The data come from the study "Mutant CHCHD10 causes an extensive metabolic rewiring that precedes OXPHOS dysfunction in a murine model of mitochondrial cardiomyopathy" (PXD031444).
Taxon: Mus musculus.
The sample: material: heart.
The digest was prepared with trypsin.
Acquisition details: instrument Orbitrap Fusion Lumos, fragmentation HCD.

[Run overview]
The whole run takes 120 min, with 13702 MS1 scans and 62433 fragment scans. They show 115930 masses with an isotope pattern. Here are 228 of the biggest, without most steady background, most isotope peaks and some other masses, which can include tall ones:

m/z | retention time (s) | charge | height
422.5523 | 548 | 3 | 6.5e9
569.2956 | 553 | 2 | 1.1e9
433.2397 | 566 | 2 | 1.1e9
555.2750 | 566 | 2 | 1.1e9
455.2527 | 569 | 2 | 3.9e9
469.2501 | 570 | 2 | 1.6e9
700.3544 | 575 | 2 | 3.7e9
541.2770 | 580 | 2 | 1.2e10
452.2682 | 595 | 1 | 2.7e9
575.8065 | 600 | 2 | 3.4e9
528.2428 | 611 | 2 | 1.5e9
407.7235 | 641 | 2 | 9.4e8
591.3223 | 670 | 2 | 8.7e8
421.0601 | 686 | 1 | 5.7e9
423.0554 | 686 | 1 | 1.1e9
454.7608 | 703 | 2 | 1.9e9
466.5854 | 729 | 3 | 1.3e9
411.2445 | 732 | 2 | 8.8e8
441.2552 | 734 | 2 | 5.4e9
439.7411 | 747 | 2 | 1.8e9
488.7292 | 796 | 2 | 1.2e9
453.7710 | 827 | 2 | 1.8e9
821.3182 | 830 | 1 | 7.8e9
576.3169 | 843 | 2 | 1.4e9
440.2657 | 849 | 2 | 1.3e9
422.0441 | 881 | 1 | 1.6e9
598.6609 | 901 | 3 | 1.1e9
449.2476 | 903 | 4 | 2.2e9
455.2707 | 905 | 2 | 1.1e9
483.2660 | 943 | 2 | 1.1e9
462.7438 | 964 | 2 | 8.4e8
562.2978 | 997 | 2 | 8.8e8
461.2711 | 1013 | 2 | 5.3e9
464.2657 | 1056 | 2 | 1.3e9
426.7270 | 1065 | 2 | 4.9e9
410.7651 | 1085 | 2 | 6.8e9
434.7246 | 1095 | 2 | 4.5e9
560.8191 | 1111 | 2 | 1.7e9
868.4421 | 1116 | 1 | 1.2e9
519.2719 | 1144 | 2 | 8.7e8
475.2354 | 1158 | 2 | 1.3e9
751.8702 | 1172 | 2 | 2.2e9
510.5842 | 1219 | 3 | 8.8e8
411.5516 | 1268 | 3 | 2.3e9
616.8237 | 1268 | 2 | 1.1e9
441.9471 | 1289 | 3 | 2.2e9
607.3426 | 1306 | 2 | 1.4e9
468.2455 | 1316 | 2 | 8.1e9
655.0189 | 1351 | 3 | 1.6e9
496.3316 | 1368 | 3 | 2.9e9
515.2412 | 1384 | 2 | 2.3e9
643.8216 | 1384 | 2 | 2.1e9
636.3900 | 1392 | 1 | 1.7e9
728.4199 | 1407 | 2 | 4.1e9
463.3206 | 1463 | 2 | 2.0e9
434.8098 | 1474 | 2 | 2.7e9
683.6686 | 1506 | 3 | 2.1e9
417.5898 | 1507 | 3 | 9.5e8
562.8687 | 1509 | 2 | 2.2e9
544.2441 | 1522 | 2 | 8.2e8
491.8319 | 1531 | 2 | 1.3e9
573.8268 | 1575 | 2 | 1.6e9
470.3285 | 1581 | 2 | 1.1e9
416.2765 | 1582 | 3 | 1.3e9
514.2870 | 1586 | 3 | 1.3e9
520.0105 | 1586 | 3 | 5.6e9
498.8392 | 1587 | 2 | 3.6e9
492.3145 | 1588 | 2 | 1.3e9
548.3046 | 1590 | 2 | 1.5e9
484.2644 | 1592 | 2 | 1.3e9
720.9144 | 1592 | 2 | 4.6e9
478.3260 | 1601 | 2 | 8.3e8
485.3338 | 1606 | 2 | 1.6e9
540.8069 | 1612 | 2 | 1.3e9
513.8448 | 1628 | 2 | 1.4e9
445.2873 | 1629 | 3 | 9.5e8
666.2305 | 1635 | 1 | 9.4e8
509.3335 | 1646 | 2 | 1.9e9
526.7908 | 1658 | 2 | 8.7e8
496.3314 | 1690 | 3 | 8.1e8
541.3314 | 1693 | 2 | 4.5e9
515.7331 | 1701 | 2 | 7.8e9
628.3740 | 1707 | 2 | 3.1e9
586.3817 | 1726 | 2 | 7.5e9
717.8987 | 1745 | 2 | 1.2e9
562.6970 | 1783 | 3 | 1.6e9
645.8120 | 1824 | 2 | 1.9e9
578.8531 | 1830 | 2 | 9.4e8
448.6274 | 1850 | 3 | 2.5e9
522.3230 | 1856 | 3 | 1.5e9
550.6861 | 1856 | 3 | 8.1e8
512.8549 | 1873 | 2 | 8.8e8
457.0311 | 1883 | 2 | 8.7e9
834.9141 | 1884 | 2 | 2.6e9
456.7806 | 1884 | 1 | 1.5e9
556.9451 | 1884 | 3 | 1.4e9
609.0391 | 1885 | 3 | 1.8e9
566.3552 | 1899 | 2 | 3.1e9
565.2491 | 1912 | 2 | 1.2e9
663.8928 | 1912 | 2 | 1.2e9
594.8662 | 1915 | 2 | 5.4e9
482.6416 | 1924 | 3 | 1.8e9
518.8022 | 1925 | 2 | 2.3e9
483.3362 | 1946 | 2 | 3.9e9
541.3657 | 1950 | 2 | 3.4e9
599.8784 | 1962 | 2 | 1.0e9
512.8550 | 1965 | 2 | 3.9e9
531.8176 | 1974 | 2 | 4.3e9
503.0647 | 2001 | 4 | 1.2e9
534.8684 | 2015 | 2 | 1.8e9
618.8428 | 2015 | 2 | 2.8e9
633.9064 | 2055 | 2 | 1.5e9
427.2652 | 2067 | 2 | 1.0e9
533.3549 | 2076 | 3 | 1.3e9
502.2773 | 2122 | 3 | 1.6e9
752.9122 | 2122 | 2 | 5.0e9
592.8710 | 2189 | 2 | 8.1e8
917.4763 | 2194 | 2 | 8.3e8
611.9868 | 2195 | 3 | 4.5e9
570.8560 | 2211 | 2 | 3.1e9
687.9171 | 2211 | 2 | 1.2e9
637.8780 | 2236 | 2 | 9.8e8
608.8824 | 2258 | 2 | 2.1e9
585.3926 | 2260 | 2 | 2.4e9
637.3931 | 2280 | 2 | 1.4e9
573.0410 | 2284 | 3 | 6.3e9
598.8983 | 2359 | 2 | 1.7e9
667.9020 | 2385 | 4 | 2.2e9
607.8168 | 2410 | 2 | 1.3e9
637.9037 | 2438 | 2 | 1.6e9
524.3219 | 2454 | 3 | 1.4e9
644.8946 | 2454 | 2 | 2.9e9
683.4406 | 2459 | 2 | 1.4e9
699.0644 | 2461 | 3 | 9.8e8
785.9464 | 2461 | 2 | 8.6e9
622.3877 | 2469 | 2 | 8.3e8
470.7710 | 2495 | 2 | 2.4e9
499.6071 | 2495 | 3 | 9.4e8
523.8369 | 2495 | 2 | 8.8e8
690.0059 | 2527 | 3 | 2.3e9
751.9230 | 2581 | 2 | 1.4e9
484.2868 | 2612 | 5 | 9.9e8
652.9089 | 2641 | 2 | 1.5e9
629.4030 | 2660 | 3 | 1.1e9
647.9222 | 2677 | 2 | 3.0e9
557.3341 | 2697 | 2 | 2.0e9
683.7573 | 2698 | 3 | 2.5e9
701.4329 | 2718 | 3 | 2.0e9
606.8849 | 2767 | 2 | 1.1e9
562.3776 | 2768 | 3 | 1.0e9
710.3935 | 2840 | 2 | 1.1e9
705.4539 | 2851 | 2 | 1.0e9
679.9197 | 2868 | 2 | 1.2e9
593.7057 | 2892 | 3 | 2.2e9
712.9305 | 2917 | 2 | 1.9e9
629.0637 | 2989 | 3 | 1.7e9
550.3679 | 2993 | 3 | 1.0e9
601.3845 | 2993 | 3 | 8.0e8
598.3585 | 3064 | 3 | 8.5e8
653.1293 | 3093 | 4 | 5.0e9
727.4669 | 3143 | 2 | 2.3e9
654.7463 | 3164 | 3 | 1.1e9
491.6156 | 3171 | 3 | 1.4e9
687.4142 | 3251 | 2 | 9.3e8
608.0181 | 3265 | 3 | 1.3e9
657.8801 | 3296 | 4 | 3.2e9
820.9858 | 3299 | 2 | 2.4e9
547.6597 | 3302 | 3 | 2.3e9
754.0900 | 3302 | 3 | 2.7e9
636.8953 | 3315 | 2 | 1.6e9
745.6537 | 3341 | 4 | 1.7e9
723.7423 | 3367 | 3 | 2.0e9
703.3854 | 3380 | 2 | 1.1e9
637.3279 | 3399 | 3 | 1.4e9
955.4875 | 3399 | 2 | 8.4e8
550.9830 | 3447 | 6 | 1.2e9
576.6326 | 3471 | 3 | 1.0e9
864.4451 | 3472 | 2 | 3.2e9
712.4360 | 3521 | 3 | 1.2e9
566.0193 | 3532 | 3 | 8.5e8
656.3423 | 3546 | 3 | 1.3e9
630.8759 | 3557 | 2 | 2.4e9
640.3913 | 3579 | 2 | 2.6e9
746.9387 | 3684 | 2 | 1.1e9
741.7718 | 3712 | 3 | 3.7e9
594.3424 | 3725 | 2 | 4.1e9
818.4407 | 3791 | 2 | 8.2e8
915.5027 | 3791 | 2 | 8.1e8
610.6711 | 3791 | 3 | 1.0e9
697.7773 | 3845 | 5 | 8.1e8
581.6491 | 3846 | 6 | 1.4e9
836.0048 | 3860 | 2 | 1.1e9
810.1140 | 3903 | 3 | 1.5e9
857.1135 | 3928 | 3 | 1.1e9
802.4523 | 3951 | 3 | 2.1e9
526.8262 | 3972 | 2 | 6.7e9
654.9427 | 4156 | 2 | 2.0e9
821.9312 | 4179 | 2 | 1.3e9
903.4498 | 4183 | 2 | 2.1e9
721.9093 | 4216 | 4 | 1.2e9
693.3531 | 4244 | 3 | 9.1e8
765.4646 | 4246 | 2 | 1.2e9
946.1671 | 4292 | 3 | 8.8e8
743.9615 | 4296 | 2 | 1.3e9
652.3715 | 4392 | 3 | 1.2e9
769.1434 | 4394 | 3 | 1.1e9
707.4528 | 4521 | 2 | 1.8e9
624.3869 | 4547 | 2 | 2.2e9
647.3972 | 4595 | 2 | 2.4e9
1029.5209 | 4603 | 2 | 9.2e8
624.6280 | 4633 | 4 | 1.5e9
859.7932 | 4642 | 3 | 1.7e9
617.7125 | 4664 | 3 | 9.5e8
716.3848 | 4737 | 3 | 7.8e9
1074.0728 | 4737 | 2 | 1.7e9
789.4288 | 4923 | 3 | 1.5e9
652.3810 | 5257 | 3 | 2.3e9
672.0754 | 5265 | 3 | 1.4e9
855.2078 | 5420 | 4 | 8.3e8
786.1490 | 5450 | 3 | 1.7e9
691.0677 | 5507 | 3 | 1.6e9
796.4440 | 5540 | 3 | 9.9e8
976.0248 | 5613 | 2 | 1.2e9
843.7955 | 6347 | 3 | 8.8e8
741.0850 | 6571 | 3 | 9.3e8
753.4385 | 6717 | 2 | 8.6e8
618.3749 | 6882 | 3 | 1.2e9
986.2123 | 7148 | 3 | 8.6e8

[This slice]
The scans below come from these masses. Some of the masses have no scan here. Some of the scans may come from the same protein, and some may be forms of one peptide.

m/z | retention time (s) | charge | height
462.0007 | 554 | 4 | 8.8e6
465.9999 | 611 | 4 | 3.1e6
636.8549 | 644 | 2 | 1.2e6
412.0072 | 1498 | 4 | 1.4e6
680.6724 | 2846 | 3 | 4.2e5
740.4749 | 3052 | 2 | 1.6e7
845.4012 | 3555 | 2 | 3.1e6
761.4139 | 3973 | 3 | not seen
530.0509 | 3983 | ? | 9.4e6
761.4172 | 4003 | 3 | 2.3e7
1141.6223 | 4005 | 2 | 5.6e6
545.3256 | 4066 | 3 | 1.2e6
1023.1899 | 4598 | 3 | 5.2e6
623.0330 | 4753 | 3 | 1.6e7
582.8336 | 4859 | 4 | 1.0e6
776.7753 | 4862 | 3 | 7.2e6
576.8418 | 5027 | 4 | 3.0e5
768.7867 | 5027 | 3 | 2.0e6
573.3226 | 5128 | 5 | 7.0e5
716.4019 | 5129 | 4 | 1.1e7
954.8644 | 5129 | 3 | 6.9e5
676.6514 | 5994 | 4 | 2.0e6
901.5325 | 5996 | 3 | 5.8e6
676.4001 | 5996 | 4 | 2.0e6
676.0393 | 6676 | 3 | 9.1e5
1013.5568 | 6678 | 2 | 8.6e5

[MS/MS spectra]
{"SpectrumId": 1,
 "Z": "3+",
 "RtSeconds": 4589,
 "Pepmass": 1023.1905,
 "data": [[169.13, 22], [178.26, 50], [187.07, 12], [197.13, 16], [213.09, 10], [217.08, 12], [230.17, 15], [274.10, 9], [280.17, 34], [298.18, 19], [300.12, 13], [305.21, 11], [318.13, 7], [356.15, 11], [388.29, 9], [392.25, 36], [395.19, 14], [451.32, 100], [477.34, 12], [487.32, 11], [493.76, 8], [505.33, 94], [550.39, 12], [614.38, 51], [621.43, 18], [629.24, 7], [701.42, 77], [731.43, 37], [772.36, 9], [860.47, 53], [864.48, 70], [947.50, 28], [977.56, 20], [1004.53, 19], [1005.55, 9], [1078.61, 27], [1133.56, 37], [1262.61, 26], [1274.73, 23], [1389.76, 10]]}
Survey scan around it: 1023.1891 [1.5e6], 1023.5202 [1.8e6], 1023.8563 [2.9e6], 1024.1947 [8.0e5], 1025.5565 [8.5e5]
Matched peaks: 451.32 y1+ +K(+304.21) | 614.38 y2+ +Y | 701.42 y3+ +S | 864.48 y4+ +Y | 977.56 y5+ +L | 1078.61 y6+ +T | 1274.73 y8+ +PV | 1389.76 y9+ +D | 392.25 b1+ +(+304.21)-S | 505.33 b2+ +L | 731.43 b4+ +PE | 860.47 b5+ +E | 947.50 b6+ +S | 1004.53 b7+ +G | 1133.56 b8+ +E | 1262.61 b9+ +E | 487.32 b2-H2O+ | 477.34 a2+ | 169.13 internal-PV-CO | 187.07 internal-GE | 197.13 internal-PV | 213.09 internal-DP | 217.08 internal-ES | 274.10 internal-ESG | 280.17 internal-PVT-H2O | 298.18 internal-PVT | 300.12 internal-TDT-H2O | 318.13 internal-TDT | 356.15 internal-PEE | 629.24 internal-PEESGE | 305.21 tag ion
Leading candidate: (+304.21)-SLPEESGEETDTVDPVTLYSYK(+304.21) [99%]

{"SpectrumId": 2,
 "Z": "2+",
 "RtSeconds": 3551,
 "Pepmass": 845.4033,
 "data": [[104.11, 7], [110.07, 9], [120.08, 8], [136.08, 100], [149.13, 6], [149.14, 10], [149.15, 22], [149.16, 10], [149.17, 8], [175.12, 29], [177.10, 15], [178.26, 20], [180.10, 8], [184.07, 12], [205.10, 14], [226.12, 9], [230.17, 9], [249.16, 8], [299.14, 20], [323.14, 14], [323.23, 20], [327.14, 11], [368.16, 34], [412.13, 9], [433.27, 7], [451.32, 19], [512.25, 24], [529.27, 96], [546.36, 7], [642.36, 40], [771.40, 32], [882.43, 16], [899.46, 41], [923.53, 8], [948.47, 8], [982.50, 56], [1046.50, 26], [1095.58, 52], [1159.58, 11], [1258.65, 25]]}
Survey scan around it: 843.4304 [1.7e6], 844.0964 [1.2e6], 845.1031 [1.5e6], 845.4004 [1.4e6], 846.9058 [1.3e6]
Matched peaks: no assignments
Leading candidate: unassigned

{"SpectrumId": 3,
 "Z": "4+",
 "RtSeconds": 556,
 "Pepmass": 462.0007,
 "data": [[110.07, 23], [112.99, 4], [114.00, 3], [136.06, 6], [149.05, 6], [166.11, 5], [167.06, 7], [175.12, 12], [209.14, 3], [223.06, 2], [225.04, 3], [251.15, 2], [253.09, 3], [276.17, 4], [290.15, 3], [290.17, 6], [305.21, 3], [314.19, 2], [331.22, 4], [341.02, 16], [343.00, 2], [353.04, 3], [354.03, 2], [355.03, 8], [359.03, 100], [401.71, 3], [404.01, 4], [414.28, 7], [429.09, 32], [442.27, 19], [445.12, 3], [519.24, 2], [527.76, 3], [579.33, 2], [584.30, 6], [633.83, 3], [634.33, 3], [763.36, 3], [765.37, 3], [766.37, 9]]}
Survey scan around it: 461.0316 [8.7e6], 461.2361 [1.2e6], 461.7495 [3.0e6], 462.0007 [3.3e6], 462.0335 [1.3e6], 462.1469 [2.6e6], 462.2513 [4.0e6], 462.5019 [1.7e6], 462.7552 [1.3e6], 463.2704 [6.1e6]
Matched peaks: 175.12 y1+ +R | 331.22 y2+ +R | 166.11 y2++ | 401.71 y6++ | 527.76 y8++ +HD | 584.30 y9++ +L | 633.83 y10++ +V | 442.27 b1+ +(+304.21)-H | 579.33 b2+ +H | 290.17 b2++ | 314.19 y2-NH3+ | 519.24 y8-NH3++ | 414.28 a1+ | 110.07 immonium H | 305.21 tag ion | 634.33 y10++ isotope
Leading candidate: (+304.21)-HHVLHDQEVDRR [99%]

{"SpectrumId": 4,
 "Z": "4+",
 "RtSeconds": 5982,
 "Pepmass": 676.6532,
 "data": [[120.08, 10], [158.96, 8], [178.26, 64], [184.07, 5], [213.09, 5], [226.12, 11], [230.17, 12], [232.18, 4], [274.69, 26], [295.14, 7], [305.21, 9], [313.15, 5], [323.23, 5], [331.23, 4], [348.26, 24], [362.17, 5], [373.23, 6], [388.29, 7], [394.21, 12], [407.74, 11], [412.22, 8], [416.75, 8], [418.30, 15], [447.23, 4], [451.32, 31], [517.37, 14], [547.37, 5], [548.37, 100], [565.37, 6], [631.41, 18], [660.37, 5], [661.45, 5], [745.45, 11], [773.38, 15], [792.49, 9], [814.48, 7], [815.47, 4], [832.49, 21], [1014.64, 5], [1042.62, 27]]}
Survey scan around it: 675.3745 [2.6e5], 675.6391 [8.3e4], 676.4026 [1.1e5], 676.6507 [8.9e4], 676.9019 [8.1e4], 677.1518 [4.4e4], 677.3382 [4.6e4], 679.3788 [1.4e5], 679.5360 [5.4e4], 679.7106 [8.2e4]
Matched peaks: 451.32 y1+ +K(+304.21) | 548.37 y2+ +P | 274.69 y2++ | 661.45 y3+ +I | 331.23 y3++ | 418.30 b1+ +(+304.21)-L | 517.37 b2+ +V | 631.41 b3+ +N | 745.45 b4+ +N | 832.49 b5+ +S | 1042.62 b7+ +PL | 814.48 b5-H2O+ | 815.47 b5-NH3+ | 226.12 internal-PQ | 295.14 internal-PQS-H2O | 313.15 internal-PQS | 362.17 internal-VFD | 412.22 internal-NSPL | 120.08 immonium F | 305.21 tag ion
Leading candidate: (+304.21)-LVNNSPLPQSVVFDVQIPK(+304.21) isolated at M+1 [98%]

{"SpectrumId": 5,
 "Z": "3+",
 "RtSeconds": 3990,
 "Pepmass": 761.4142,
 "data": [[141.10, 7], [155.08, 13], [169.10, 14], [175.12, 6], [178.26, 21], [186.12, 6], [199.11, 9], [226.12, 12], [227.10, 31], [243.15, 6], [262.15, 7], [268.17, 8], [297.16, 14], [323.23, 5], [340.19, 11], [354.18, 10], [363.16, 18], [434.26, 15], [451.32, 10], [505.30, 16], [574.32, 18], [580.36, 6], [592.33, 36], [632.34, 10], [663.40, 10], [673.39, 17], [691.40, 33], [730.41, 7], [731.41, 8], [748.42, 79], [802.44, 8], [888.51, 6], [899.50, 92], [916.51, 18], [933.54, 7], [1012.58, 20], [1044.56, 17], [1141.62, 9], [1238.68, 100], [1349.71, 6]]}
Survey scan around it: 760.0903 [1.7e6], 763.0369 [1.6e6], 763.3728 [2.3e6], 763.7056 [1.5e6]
Matched peaks: 175.12 y1+ +R | 262.15 y2+ +S | 632.34 y5+ +LQE | 731.41 y6+ +V | 802.44 y7+ +A | 899.50 y8+ +P | 1012.58 y9+ +L | 1238.68 y11+ +PQ(+0.98) | 434.26 b1+ +(+304.21)-E | 505.30 b2+ +A | 592.33 b3+ +S | 691.40 b4+ +V | 748.42 b5+ +G | 916.51 b7+ +PA | 1044.56 b8+ +Q | 1141.62 b9+ +P | 1349.71 y12-NH3+ | 574.32 b3-H2O+ | 673.39 b4-H2O+ | 730.41 b5-H2O+ | 663.40 a4+ | 888.51 a7+ | 141.10 internal-PA-CO | 155.08 internal-GP | 169.10 internal-PA | 199.11 internal-PQ(+0.98)-CO | 226.12 internal-QP | 227.10 internal-PQ(+0.98) | 268.17 internal-PAV | 297.16 internal-PAQ | 340.19 internal-PQ(+0.98)L | 354.18 internal-GPAQ
Leading candidate: (+304.21)-EASVGPAQPQ(+0.98)LPAVLQESR [40%]

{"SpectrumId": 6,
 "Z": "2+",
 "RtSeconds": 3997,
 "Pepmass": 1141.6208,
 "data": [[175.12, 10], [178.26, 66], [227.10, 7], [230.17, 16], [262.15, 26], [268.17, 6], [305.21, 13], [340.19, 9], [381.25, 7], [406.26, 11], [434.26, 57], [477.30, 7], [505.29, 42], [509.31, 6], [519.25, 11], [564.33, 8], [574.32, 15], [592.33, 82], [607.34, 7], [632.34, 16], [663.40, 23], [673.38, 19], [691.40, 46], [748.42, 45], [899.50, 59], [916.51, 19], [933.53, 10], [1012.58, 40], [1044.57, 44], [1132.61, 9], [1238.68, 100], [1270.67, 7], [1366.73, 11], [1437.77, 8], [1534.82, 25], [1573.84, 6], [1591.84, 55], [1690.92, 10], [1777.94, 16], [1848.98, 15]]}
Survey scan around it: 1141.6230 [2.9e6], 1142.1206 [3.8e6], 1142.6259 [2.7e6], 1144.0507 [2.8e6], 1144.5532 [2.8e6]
Matched peaks: 175.12 y1+ +R | 262.15 y2+ +S | 519.25 y4+ +QE | 632.34 y5+ +L | 899.50 y8+ +PAV | 1012.58 y9+ +L | 1238.68 y11+ +PQ(+0.98) | 1366.73 y12+ +Q | 1437.77 y13+ +A | 1534.82 y14+ +P | 1591.84 y15+ +G | 1690.92 y16+ +V | 1777.94 y17+ +S | 1848.98 y18+ +A | 434.26 b1+ +(+304.21)-E | 505.29 b2+ +A | 592.33 b3+ +S | 691.40 b4+ +V | 748.42 b5+ +G | 916.51 b7+ +PA | 1044.57 b8+ +Q | 1270.67 b10+ +PQ(+0.98) | 1573.84 y15-H2O+ | 574.32 b3-H2O+ | 673.38 b4-H2O+ | 406.26 a1+ | 477.30 a2+ | 564.33 a3+ | 663.40 a4+ | 1132.61 prec-H2O++ | 227.10 internal-PQ(+0.98) | 268.17 internal-PAV | 340.19 internal-PQ(+0.98)L | 381.25 internal-LPAV | 509.31 internal-PAVLQ | 607.34 internal-PQ(+0.98)LPAV | 305.21 tag ion
Leading candidate: (+304.21)-EASVGPAQPQ(+0.98)LPAVLQESR [98%]

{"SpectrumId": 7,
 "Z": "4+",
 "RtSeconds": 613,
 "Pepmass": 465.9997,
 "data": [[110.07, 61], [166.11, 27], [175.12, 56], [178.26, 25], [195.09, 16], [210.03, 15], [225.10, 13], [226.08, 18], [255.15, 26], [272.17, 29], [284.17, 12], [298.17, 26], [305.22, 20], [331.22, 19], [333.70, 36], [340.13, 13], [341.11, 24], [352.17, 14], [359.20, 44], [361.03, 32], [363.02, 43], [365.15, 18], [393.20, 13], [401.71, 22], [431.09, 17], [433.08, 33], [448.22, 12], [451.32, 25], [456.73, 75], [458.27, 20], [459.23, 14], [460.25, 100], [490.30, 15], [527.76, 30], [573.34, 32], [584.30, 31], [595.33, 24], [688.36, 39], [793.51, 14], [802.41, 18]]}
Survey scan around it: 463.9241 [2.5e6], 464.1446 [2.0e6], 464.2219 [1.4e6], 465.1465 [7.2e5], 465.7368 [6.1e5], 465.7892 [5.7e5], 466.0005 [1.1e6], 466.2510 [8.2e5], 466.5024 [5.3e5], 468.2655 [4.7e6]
Relative to scan 3, this peptide measures about 16.00 Da heavier. The peaks in common include that scan's y1+, y2+, y2++, y6++, y8++ and y9++. Shifted by that mass, divided by the ion's charge: that scan's b1+ to 458.27, b2+ to 595.33, b2++ to 298.17.
Matched peaks: 175.12 y1+ +R | 331.22 y2+ +R | 166.11 y2++ | 401.71 y6++ | 459.23 y7++ +D | 527.76 y8++ +H | 352.17 y8+++ | 584.30 y9++ +L | 458.27 b1+ +(+304.21)-H(+15.99) | 595.33 b2+ +H | 298.17 b2++ | 393.20 y6-NH3++ | 110.07 immonium H | 305.22 tag ion
Leading candidate: (+304.21)-H(+15.99)HVLHDQEVDRR [70%]

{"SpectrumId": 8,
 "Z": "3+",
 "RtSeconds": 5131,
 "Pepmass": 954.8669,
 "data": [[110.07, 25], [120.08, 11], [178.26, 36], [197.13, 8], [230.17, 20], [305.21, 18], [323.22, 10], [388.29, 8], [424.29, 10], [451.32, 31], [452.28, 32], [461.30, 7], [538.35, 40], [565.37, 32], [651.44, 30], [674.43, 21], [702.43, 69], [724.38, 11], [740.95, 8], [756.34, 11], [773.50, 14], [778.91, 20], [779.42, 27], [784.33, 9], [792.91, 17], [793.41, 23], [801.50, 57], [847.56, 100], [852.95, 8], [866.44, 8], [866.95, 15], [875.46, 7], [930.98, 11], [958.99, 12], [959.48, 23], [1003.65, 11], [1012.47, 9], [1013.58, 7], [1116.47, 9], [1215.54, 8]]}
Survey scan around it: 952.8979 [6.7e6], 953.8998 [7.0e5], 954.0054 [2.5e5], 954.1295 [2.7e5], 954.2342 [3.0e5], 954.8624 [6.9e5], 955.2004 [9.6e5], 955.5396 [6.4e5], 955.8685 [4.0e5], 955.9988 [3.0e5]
Matched peaks: 451.32 y1+ +K(+304.21) | 538.35 y2+ +S | 651.44 y3+ +I | 847.56 y5+ +PV | 1003.65 y7+ +GV | 452.28 b1+ +(+304.21)-F | 565.37 b2+ +L | 702.43 b3+ +H | 801.50 b4+ +V | 1013.58 b6+ +PD | 724.38 b10++ | 792.91 b11++ +H | 866.44 b12++ +F | 958.99 b14++ +QG | 674.43 a3+ | 773.50 a4+ | 197.13 internal-VP | 110.07 immonium H | 120.08 immonium F | 305.21 tag ion | 793.41 b11++ isotope | 866.95 b12++ isotope | 959.48 b14++ isotope
Leading candidate: (+304.21)-FLHVPDTFEGHFQGVPVISK(+304.21) [99%]

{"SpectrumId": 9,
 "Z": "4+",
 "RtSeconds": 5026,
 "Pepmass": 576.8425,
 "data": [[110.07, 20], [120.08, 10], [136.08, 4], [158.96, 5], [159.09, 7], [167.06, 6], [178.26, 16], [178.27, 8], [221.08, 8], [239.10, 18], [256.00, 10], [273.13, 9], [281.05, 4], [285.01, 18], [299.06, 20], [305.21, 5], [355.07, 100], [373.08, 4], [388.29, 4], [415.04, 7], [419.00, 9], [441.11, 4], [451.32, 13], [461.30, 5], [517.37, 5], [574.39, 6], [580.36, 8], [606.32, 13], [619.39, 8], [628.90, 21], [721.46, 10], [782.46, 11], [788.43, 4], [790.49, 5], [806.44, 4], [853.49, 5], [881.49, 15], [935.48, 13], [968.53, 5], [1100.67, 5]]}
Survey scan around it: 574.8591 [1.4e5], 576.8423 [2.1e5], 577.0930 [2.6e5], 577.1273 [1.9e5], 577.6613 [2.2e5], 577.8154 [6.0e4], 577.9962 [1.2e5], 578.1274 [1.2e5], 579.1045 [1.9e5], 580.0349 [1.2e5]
Matched peaks: 451.32 y1+ +K(+304.21) | 580.36 y2+ +E | 628.90 y5++ +PK(+304.21)F | 606.32 b2+ +(+304.21)-WD | 806.44 b4+ +LS | 935.48 b5+ +E | 788.43 b4-H2O+ | 120.08 immonium F | 159.09 immonium W | 305.21 tag ion
Leading candidate: (+304.21)-WDLSELPK(+304.21)FEK(+304.21) [99%]

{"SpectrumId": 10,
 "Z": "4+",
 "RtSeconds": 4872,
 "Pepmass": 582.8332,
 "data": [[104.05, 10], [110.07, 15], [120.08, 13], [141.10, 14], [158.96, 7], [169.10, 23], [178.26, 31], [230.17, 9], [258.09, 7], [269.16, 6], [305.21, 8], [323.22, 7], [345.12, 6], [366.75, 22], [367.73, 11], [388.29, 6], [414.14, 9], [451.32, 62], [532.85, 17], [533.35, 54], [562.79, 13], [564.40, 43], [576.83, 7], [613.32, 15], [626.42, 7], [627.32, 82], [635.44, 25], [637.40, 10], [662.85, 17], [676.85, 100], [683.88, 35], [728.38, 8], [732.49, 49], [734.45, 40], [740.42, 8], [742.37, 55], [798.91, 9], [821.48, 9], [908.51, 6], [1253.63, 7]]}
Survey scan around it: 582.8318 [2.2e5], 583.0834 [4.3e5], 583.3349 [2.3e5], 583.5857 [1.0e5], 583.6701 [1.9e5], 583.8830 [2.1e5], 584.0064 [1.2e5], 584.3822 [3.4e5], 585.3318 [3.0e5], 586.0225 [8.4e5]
Matched peaks: 451.32 y1+ +K(+304.21) | 564.40 y2+ +L | 635.44 y3+ +A | 732.49 y4+ +P | 366.75 y4++ | 562.79 b7++ | 1253.63 b8+ +E | 627.32 b8++ | 676.85 b9++ +V | 742.37 b10++ +M | 798.91 b11++ +I | 141.10 internal-PA-CO | 169.10 internal-PA | 104.05 immonium M | 120.08 immonium F | 305.21 tag ion
Leading candidate: (+304.21)-RFGLEGC(+57.02)EVMIPALK(+304.21) [99%]

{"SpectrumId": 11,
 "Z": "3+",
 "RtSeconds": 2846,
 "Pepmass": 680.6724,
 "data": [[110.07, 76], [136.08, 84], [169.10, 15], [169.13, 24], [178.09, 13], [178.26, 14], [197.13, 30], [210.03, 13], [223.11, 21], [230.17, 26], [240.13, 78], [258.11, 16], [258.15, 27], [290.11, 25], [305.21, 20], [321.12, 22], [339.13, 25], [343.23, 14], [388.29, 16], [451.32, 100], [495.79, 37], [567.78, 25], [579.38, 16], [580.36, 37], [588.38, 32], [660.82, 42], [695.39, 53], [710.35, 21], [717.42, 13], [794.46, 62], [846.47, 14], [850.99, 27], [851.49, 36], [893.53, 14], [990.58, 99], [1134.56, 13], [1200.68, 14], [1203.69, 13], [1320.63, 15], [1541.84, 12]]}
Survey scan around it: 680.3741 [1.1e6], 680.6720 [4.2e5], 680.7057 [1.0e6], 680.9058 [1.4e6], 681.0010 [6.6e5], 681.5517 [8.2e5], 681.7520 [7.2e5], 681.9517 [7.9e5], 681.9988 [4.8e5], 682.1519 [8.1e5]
Matched peaks: 451.32 y1+ +K(+304.21) | 588.38 y2+ +H | 717.42 y3+ +E | 846.47 y4+ +E | 1134.56 y6+ +C(+57.02)Q | 567.78 y6++ | 1320.63 y7+ +W | 660.82 y7++ | 710.35 y8++ +V | 290.11 b3-H2O+ | 223.11 a2+ | 258.11 internal-GAE | 110.07 immonium H | 136.08 immonium Y | 305.21 tag ion
Leading candidate: YSGAELVWC(+57.02)QEEHK(+304.21) [90%]

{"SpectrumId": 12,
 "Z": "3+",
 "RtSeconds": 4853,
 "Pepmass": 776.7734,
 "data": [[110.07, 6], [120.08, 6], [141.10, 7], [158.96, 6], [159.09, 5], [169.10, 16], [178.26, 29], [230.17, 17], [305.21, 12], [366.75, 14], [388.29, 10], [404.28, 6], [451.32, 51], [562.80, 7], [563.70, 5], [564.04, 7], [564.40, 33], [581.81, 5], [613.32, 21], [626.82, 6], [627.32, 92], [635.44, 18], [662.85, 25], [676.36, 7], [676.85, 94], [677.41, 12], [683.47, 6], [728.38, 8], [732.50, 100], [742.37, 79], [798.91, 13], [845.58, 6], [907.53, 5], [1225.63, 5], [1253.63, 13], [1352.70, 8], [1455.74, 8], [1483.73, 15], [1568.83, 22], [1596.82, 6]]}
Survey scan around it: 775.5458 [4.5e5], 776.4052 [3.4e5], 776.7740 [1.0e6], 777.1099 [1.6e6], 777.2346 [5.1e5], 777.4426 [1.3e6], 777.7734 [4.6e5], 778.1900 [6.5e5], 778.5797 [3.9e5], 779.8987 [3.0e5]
The same neutral mass as scan 10, in a different charge state and at about the same time. Shared peaks include scan 10's b9++, b10++, b11++, y1+, y2+, y3+, y4+ and y4++.
Matched peaks: 451.32 y1+ +K(+304.21) | 564.40 y2+ +L | 635.44 y3+ +A | 732.50 y4+ +P | 366.75 y4++ | 845.58 y5+ +I | 907.53 b5+ | 562.80 b7++ +GC(+57.02) | 1253.63 b8+ +E | 627.32 b8++ | 1352.70 b9+ +V | 676.85 b9++ | 1483.73 b10+ +M | 742.37 b10++ | 1596.82 b11+ +I | 798.91 b11++ | 1225.63 a8+ | 1455.74 a10+ | 1568.83 a11+ | 141.10 internal-PA-CO | 169.10 internal-PA | 120.08 immonium F | 305.21 tag ion
Leading candidate: (+304.21)-RFGLEGC(+57.02)EVMIPALK(+304.21) [99%]

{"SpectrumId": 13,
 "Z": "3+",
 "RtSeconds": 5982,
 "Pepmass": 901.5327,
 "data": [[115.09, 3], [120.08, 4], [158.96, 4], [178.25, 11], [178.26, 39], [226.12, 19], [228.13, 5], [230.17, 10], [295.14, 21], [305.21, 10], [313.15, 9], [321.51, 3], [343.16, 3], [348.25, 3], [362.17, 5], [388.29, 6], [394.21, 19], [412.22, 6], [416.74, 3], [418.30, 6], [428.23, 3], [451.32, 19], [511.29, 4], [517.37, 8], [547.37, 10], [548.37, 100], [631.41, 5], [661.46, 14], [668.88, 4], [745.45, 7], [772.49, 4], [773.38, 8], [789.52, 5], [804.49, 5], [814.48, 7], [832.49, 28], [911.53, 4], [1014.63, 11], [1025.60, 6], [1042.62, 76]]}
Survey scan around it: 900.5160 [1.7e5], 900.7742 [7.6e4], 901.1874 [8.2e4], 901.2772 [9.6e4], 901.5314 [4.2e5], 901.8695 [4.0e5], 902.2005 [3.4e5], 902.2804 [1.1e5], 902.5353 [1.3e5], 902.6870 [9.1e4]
Matched peaks: 451.32 y1+ +K(+304.21) | 548.37 y2+ +P | 661.46 y3+ +I | 789.52 y4+ +Q | 418.30 b1+ +(+304.21)-L | 517.37 b2+ +V | 631.41 b3+ +N | 745.45 b4+ +N | 832.49 b5+ +S | 1042.62 b7+ +PL | 772.49 y4-NH3+ | 814.48 b5-H2O+ | 911.53 b6-H2O+ | 1025.60 b7-NH3+ | 804.49 a5+ | 1014.63 a7+ | 226.12 internal-PQ | 228.13 internal-VQ | 295.14 internal-PQS-H2O | 313.15 internal-PQS | 343.16 internal-DVQ | 362.17 internal-VFD | 412.22 internal-NSPL | 511.29 internal-PQSVV | 120.08 immonium F | 305.21 tag ion
Leading candidate: (+304.21)-LVNNSPLPQSVVFDVQIPK(+304.21) [99%]

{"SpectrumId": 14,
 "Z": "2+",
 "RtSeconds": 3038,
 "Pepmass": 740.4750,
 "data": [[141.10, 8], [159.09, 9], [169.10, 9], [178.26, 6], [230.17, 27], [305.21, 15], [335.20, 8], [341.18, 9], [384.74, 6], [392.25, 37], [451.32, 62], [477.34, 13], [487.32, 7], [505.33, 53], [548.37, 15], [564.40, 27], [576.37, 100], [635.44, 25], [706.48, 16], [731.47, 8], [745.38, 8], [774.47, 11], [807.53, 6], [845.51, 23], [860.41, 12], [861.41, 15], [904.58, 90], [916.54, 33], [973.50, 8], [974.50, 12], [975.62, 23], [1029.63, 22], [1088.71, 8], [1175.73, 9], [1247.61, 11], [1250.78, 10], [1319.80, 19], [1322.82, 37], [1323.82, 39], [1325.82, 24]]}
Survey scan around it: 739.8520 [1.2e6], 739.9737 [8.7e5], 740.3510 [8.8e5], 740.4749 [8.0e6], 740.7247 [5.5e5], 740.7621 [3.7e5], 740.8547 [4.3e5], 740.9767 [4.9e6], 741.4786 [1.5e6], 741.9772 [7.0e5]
Matched peaks: 451.32 y1+ +K(+304.21) | 564.40 y2+ +I | 635.44 y3+ +A | 706.48 y4+ +A | 807.53 y5+ +T | 904.58 y6+ +P | 975.62 y7+ +A | 1088.71 y8+ +L | 392.25 b1+ +(+304.21)-S | 505.33 b2+ +L | 576.37 b3+ +A | 774.47 b5+ +PT | 845.51 b6+ +A | 916.54 b7+ +A | 1029.63 b8+ +I | 487.32 b2-H2O+ | 477.34 a2+ | 548.37 a3+ | 731.47 prec-H2O++ | 141.10 internal-AP-CO | 169.10 internal-AP | 341.18 internal-APTA | 305.21 tag ion
Leading candidate: (+304.21)-SLAPTAAIK(+304.21) [99%]

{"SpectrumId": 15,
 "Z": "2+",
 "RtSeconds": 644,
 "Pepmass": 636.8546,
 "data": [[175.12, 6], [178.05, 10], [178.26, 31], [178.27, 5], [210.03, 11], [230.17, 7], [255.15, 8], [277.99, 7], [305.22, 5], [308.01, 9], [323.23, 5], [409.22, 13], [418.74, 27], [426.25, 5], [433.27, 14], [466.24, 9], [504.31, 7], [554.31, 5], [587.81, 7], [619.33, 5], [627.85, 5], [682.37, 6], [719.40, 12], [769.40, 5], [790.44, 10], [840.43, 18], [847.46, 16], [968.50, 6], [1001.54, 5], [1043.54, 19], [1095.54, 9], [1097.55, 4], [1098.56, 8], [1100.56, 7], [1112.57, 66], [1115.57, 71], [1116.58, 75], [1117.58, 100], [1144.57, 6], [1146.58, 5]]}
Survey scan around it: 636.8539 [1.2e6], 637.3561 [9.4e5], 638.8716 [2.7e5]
Matched peaks: 175.12 y1+ +R | 426.25 y4+ +PGP | 554.31 y6+ +AG | 682.37 y7+ +Q | 769.40 y8+ +S | 840.43 y9+ +A | 433.27 b1+ +(+304.21)-Q | 504.31 b2+ +A | 719.40 b4+ +SQ | 790.44 b5+ +A | 847.46 b6+ +G | 1001.54 b8+ +PG | 255.15 y2-NH3+ | 409.22 y4-NH3+ | 466.24 y5-NH3+ | 627.85 prec-H2O++ | 305.22 tag ion
Leading candidate: (+304.21)-QASQAGPGPR [99%]

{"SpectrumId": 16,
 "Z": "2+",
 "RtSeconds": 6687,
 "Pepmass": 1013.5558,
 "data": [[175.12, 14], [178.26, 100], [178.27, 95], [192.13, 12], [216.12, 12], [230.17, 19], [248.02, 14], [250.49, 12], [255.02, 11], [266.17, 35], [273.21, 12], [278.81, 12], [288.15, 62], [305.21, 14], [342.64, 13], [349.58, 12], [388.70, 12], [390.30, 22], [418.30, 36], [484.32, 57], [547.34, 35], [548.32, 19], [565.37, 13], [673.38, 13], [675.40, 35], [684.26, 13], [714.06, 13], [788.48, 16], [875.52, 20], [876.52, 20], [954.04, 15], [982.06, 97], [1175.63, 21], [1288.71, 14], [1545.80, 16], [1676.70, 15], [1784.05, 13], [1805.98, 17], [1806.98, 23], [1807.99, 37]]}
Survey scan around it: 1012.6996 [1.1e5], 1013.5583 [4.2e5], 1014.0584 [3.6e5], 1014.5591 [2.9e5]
Matched peaks: 175.12 y1+ +R | 548.32 y4+ +LIM(+15.99) | 418.30 b1+ +(+304.21)-L | 547.34 b2+ +E | 675.40 b3+ +Q | 788.48 b4+ +I | 875.52 b5+ +S | 484.32 y4-CH4SO+ | 390.30 a1+ | 305.21 tag ion | 876.52 b5+ isotope
Leading candidate: (+304.21)-LEQISPFPFDLIM(+15.99)R [99%]

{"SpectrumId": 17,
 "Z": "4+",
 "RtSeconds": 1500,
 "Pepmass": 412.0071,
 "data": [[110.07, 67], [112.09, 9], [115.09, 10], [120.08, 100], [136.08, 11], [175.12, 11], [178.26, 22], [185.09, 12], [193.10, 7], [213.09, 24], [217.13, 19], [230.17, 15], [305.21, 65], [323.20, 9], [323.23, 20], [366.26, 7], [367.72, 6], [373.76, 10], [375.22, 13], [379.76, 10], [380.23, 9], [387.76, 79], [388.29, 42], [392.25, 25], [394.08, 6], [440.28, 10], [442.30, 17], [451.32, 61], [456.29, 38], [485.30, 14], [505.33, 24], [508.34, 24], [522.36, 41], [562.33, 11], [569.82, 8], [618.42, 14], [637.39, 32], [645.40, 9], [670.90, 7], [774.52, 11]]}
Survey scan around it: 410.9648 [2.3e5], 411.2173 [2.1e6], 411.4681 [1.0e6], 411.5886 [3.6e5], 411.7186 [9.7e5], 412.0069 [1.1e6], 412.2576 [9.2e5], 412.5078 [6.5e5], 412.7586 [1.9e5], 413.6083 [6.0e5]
Matched peaks: 451.32 y1+ +K(+304.21) | 522.36 y2+ +A | 637.39 y3+ +D | 367.72 y4++ +P | 392.25 b1+ +(+304.21)-S | 505.33 b2+ +L | 618.42 b3+ +L | 774.52 b4+ +R | 387.76 b4++ | 456.29 b5++ +H | 562.33 b7++ +PD | 375.22 b7+++ | 185.09 internal-PD-CO | 213.09 internal-PD | 110.07 immonium H | 112.09 immonium R-NH3 | 305.21 tag ion
Leading candidate: (+304.21)-SLLRHPDAK(+304.21) [99%]

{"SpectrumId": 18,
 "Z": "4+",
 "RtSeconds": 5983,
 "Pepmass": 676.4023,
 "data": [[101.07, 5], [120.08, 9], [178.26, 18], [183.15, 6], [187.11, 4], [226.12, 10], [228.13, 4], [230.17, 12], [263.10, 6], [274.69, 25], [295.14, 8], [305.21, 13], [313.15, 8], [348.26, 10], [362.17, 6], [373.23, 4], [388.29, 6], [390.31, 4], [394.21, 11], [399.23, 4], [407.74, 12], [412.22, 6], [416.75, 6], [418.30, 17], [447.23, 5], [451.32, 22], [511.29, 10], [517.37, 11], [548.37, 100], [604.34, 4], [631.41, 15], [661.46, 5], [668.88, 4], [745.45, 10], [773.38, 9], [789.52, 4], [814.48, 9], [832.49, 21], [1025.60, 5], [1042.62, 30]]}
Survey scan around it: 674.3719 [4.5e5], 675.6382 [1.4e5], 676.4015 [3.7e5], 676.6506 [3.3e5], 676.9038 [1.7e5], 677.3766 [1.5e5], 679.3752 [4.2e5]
Same neutral mass as scan 13, at another charge and at about the same time. Shared peaks include scan 13's b3+, b4+, b5+, b7+, y1+, y2+, y3+ and y4+.
Matched peaks: 451.32 y1+ +K(+304.21) | 548.37 y2+ +P | 274.69 y2++ | 661.46 y3+ +I | 789.52 y4+ +Q | 418.30 b1+ +(+304.21)-L | 517.37 b2+ +V | 631.41 b3+ +N | 745.45 b4+ +N | 832.49 b5+ +S | 1042.62 b7+ +PL | 814.48 b5-H2O+ | 1025.60 b7-NH3+ | 390.31 a1+ | 187.11 internal-SV | 226.12 internal-PQ | 228.13 internal-VQ | 263.10 internal-FD | 295.14 internal-PQS-H2O | 313.15 internal-PQS | 362.17 internal-VFD | 412.22 internal-NSPL | 511.29 internal-PQSVV | 101.07 immonium Q | 120.08 immonium F | 305.21 tag ion
Leading candidate: (+304.21)-LVNNSPLPQSVVFDVQIPK(+304.21) [99%]

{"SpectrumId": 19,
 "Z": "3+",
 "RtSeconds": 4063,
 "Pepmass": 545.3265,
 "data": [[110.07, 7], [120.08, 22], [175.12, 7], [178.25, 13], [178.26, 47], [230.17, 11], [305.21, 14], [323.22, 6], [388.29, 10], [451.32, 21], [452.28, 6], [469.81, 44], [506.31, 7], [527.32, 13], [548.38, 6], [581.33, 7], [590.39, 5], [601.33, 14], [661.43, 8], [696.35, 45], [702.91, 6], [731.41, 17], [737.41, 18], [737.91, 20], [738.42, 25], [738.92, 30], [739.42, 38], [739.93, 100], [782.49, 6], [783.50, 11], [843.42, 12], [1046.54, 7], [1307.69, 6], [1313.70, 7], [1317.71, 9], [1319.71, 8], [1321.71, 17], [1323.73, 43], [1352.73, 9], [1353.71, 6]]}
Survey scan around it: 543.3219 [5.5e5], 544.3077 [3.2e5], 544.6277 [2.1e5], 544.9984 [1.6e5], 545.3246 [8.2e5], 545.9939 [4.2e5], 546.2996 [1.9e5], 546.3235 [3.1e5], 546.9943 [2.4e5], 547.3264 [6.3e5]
Matched peaks: 451.32 y1+ +K(+304.21) | 469.81 y5++ | 527.32 y6++ +D | 452.28 b1+ +(+304.21)-F | 581.33 b2+ +E | 696.35 b3+ +D | 843.42 b4+ +F | 590.39 y2-NH3+ | 661.43 y3-NH3+ | 120.08 immonium F | 305.21 tag ion
Leading candidate: (+304.21)-FEDFLARK(+304.21) [99%]

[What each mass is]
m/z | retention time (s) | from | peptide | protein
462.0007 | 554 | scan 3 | (+304.21)-HHVLHDQEVDRR | Ogdhl
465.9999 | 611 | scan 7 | (+304.21)-H(+15.99)HVLHDQEVDRR (uncertain) | Ogdhl, if the peptide is right
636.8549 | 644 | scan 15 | (+304.21)-QASQAGPGPR | Syn1
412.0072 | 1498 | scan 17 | (+304.21)-SLLRHPDAK(+304.21) | Ogdhl
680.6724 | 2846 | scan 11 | YSGAELVWC(+57.02)QEEHK(+304.21) | Ogdhl
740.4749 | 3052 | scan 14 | (+304.21)-SLAPTAAIK(+304.21) | Itih2
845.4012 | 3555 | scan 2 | unknown | -
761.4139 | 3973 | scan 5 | (+304.21)-EASVGPAQPQ(+0.98)LPAVLQESR (only a guess) | Ogdhl, if the peptide is right
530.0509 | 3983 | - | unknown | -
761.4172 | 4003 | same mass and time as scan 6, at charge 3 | (+304.21)-EASVGPAQPQ(+0.98)LPAVLQESR | Ogdhl
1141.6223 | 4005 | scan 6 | (+304.21)-EASVGPAQPQ(+0.98)LPAVLQESR | Ogdhl
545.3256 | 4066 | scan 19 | (+304.21)-FEDFLARK(+304.21) | Ogdhl
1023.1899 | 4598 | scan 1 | (+304.21)-SLPEESGEETDTVDPVTLYSYK(+304.21) | Itih2
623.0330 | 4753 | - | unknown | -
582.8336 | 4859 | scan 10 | (+304.21)-RFGLEGC(+57.02)EVMIPALK(+304.21) | Ogdhl
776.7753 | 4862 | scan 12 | (+304.21)-RFGLEGC(+57.02)EVMIPALK(+304.21) | Ogdhl
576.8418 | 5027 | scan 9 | (+304.21)-WDLSELPK(+304.21)FEK(+304.21) | Ddx17
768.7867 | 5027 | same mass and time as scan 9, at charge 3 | (+304.21)-WDLSELPK(+304.21)FEK(+304.21) | Ddx17
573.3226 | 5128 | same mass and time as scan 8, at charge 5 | (+304.21)-FLHVPDTFEGHFQGVPVISK(+304.21) | Itih2
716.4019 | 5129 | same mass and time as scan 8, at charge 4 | (+304.21)-FLHVPDTFEGHFQGVPVISK(+304.21) | Itih2
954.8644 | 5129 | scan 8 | (+304.21)-FLHVPDTFEGHFQGVPVISK(+304.21) | Itih2
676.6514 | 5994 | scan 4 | (+304.21)-LVNNSPLPQSVVFDVQIPK(+304.21) isolated at M+1 | Itih2
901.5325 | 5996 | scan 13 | (+304.21)-LVNNSPLPQSVVFDVQIPK(+304.21) | Itih2
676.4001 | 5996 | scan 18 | (+304.21)-LVNNSPLPQSVVFDVQIPK(+304.21) | Itih2
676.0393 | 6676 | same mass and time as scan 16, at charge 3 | (+304.21)-LEQISPFPFDLIM(+15.99)R | Ogdhl
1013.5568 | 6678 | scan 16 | (+304.21)-LEQISPFPFDLIM(+15.99)R | Ogdhl

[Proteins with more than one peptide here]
- Scans 1, 4, 8, 13, 14 and 18: 4 peptides of Inter-alpha-trypsin inhibitor heavy chain H2 (Itih2, Q61703). These scans cover residues 55-76, 94-112, 223-242 and 597-605 of its 946 residues.
- Scans 3, 6, 10, 11, 12, 16, 17 and 19: 7 peptides of 2-oxoglutarate dehydrogenase-like, mitochondrial (Ogdhl, E9Q7L0). These scans cover residues 80-98, 270-277, 283-297, 693-704, 866-874, 935-948 and 953-966 of its 1029 residues. Scans 5 and 7 may belong here too.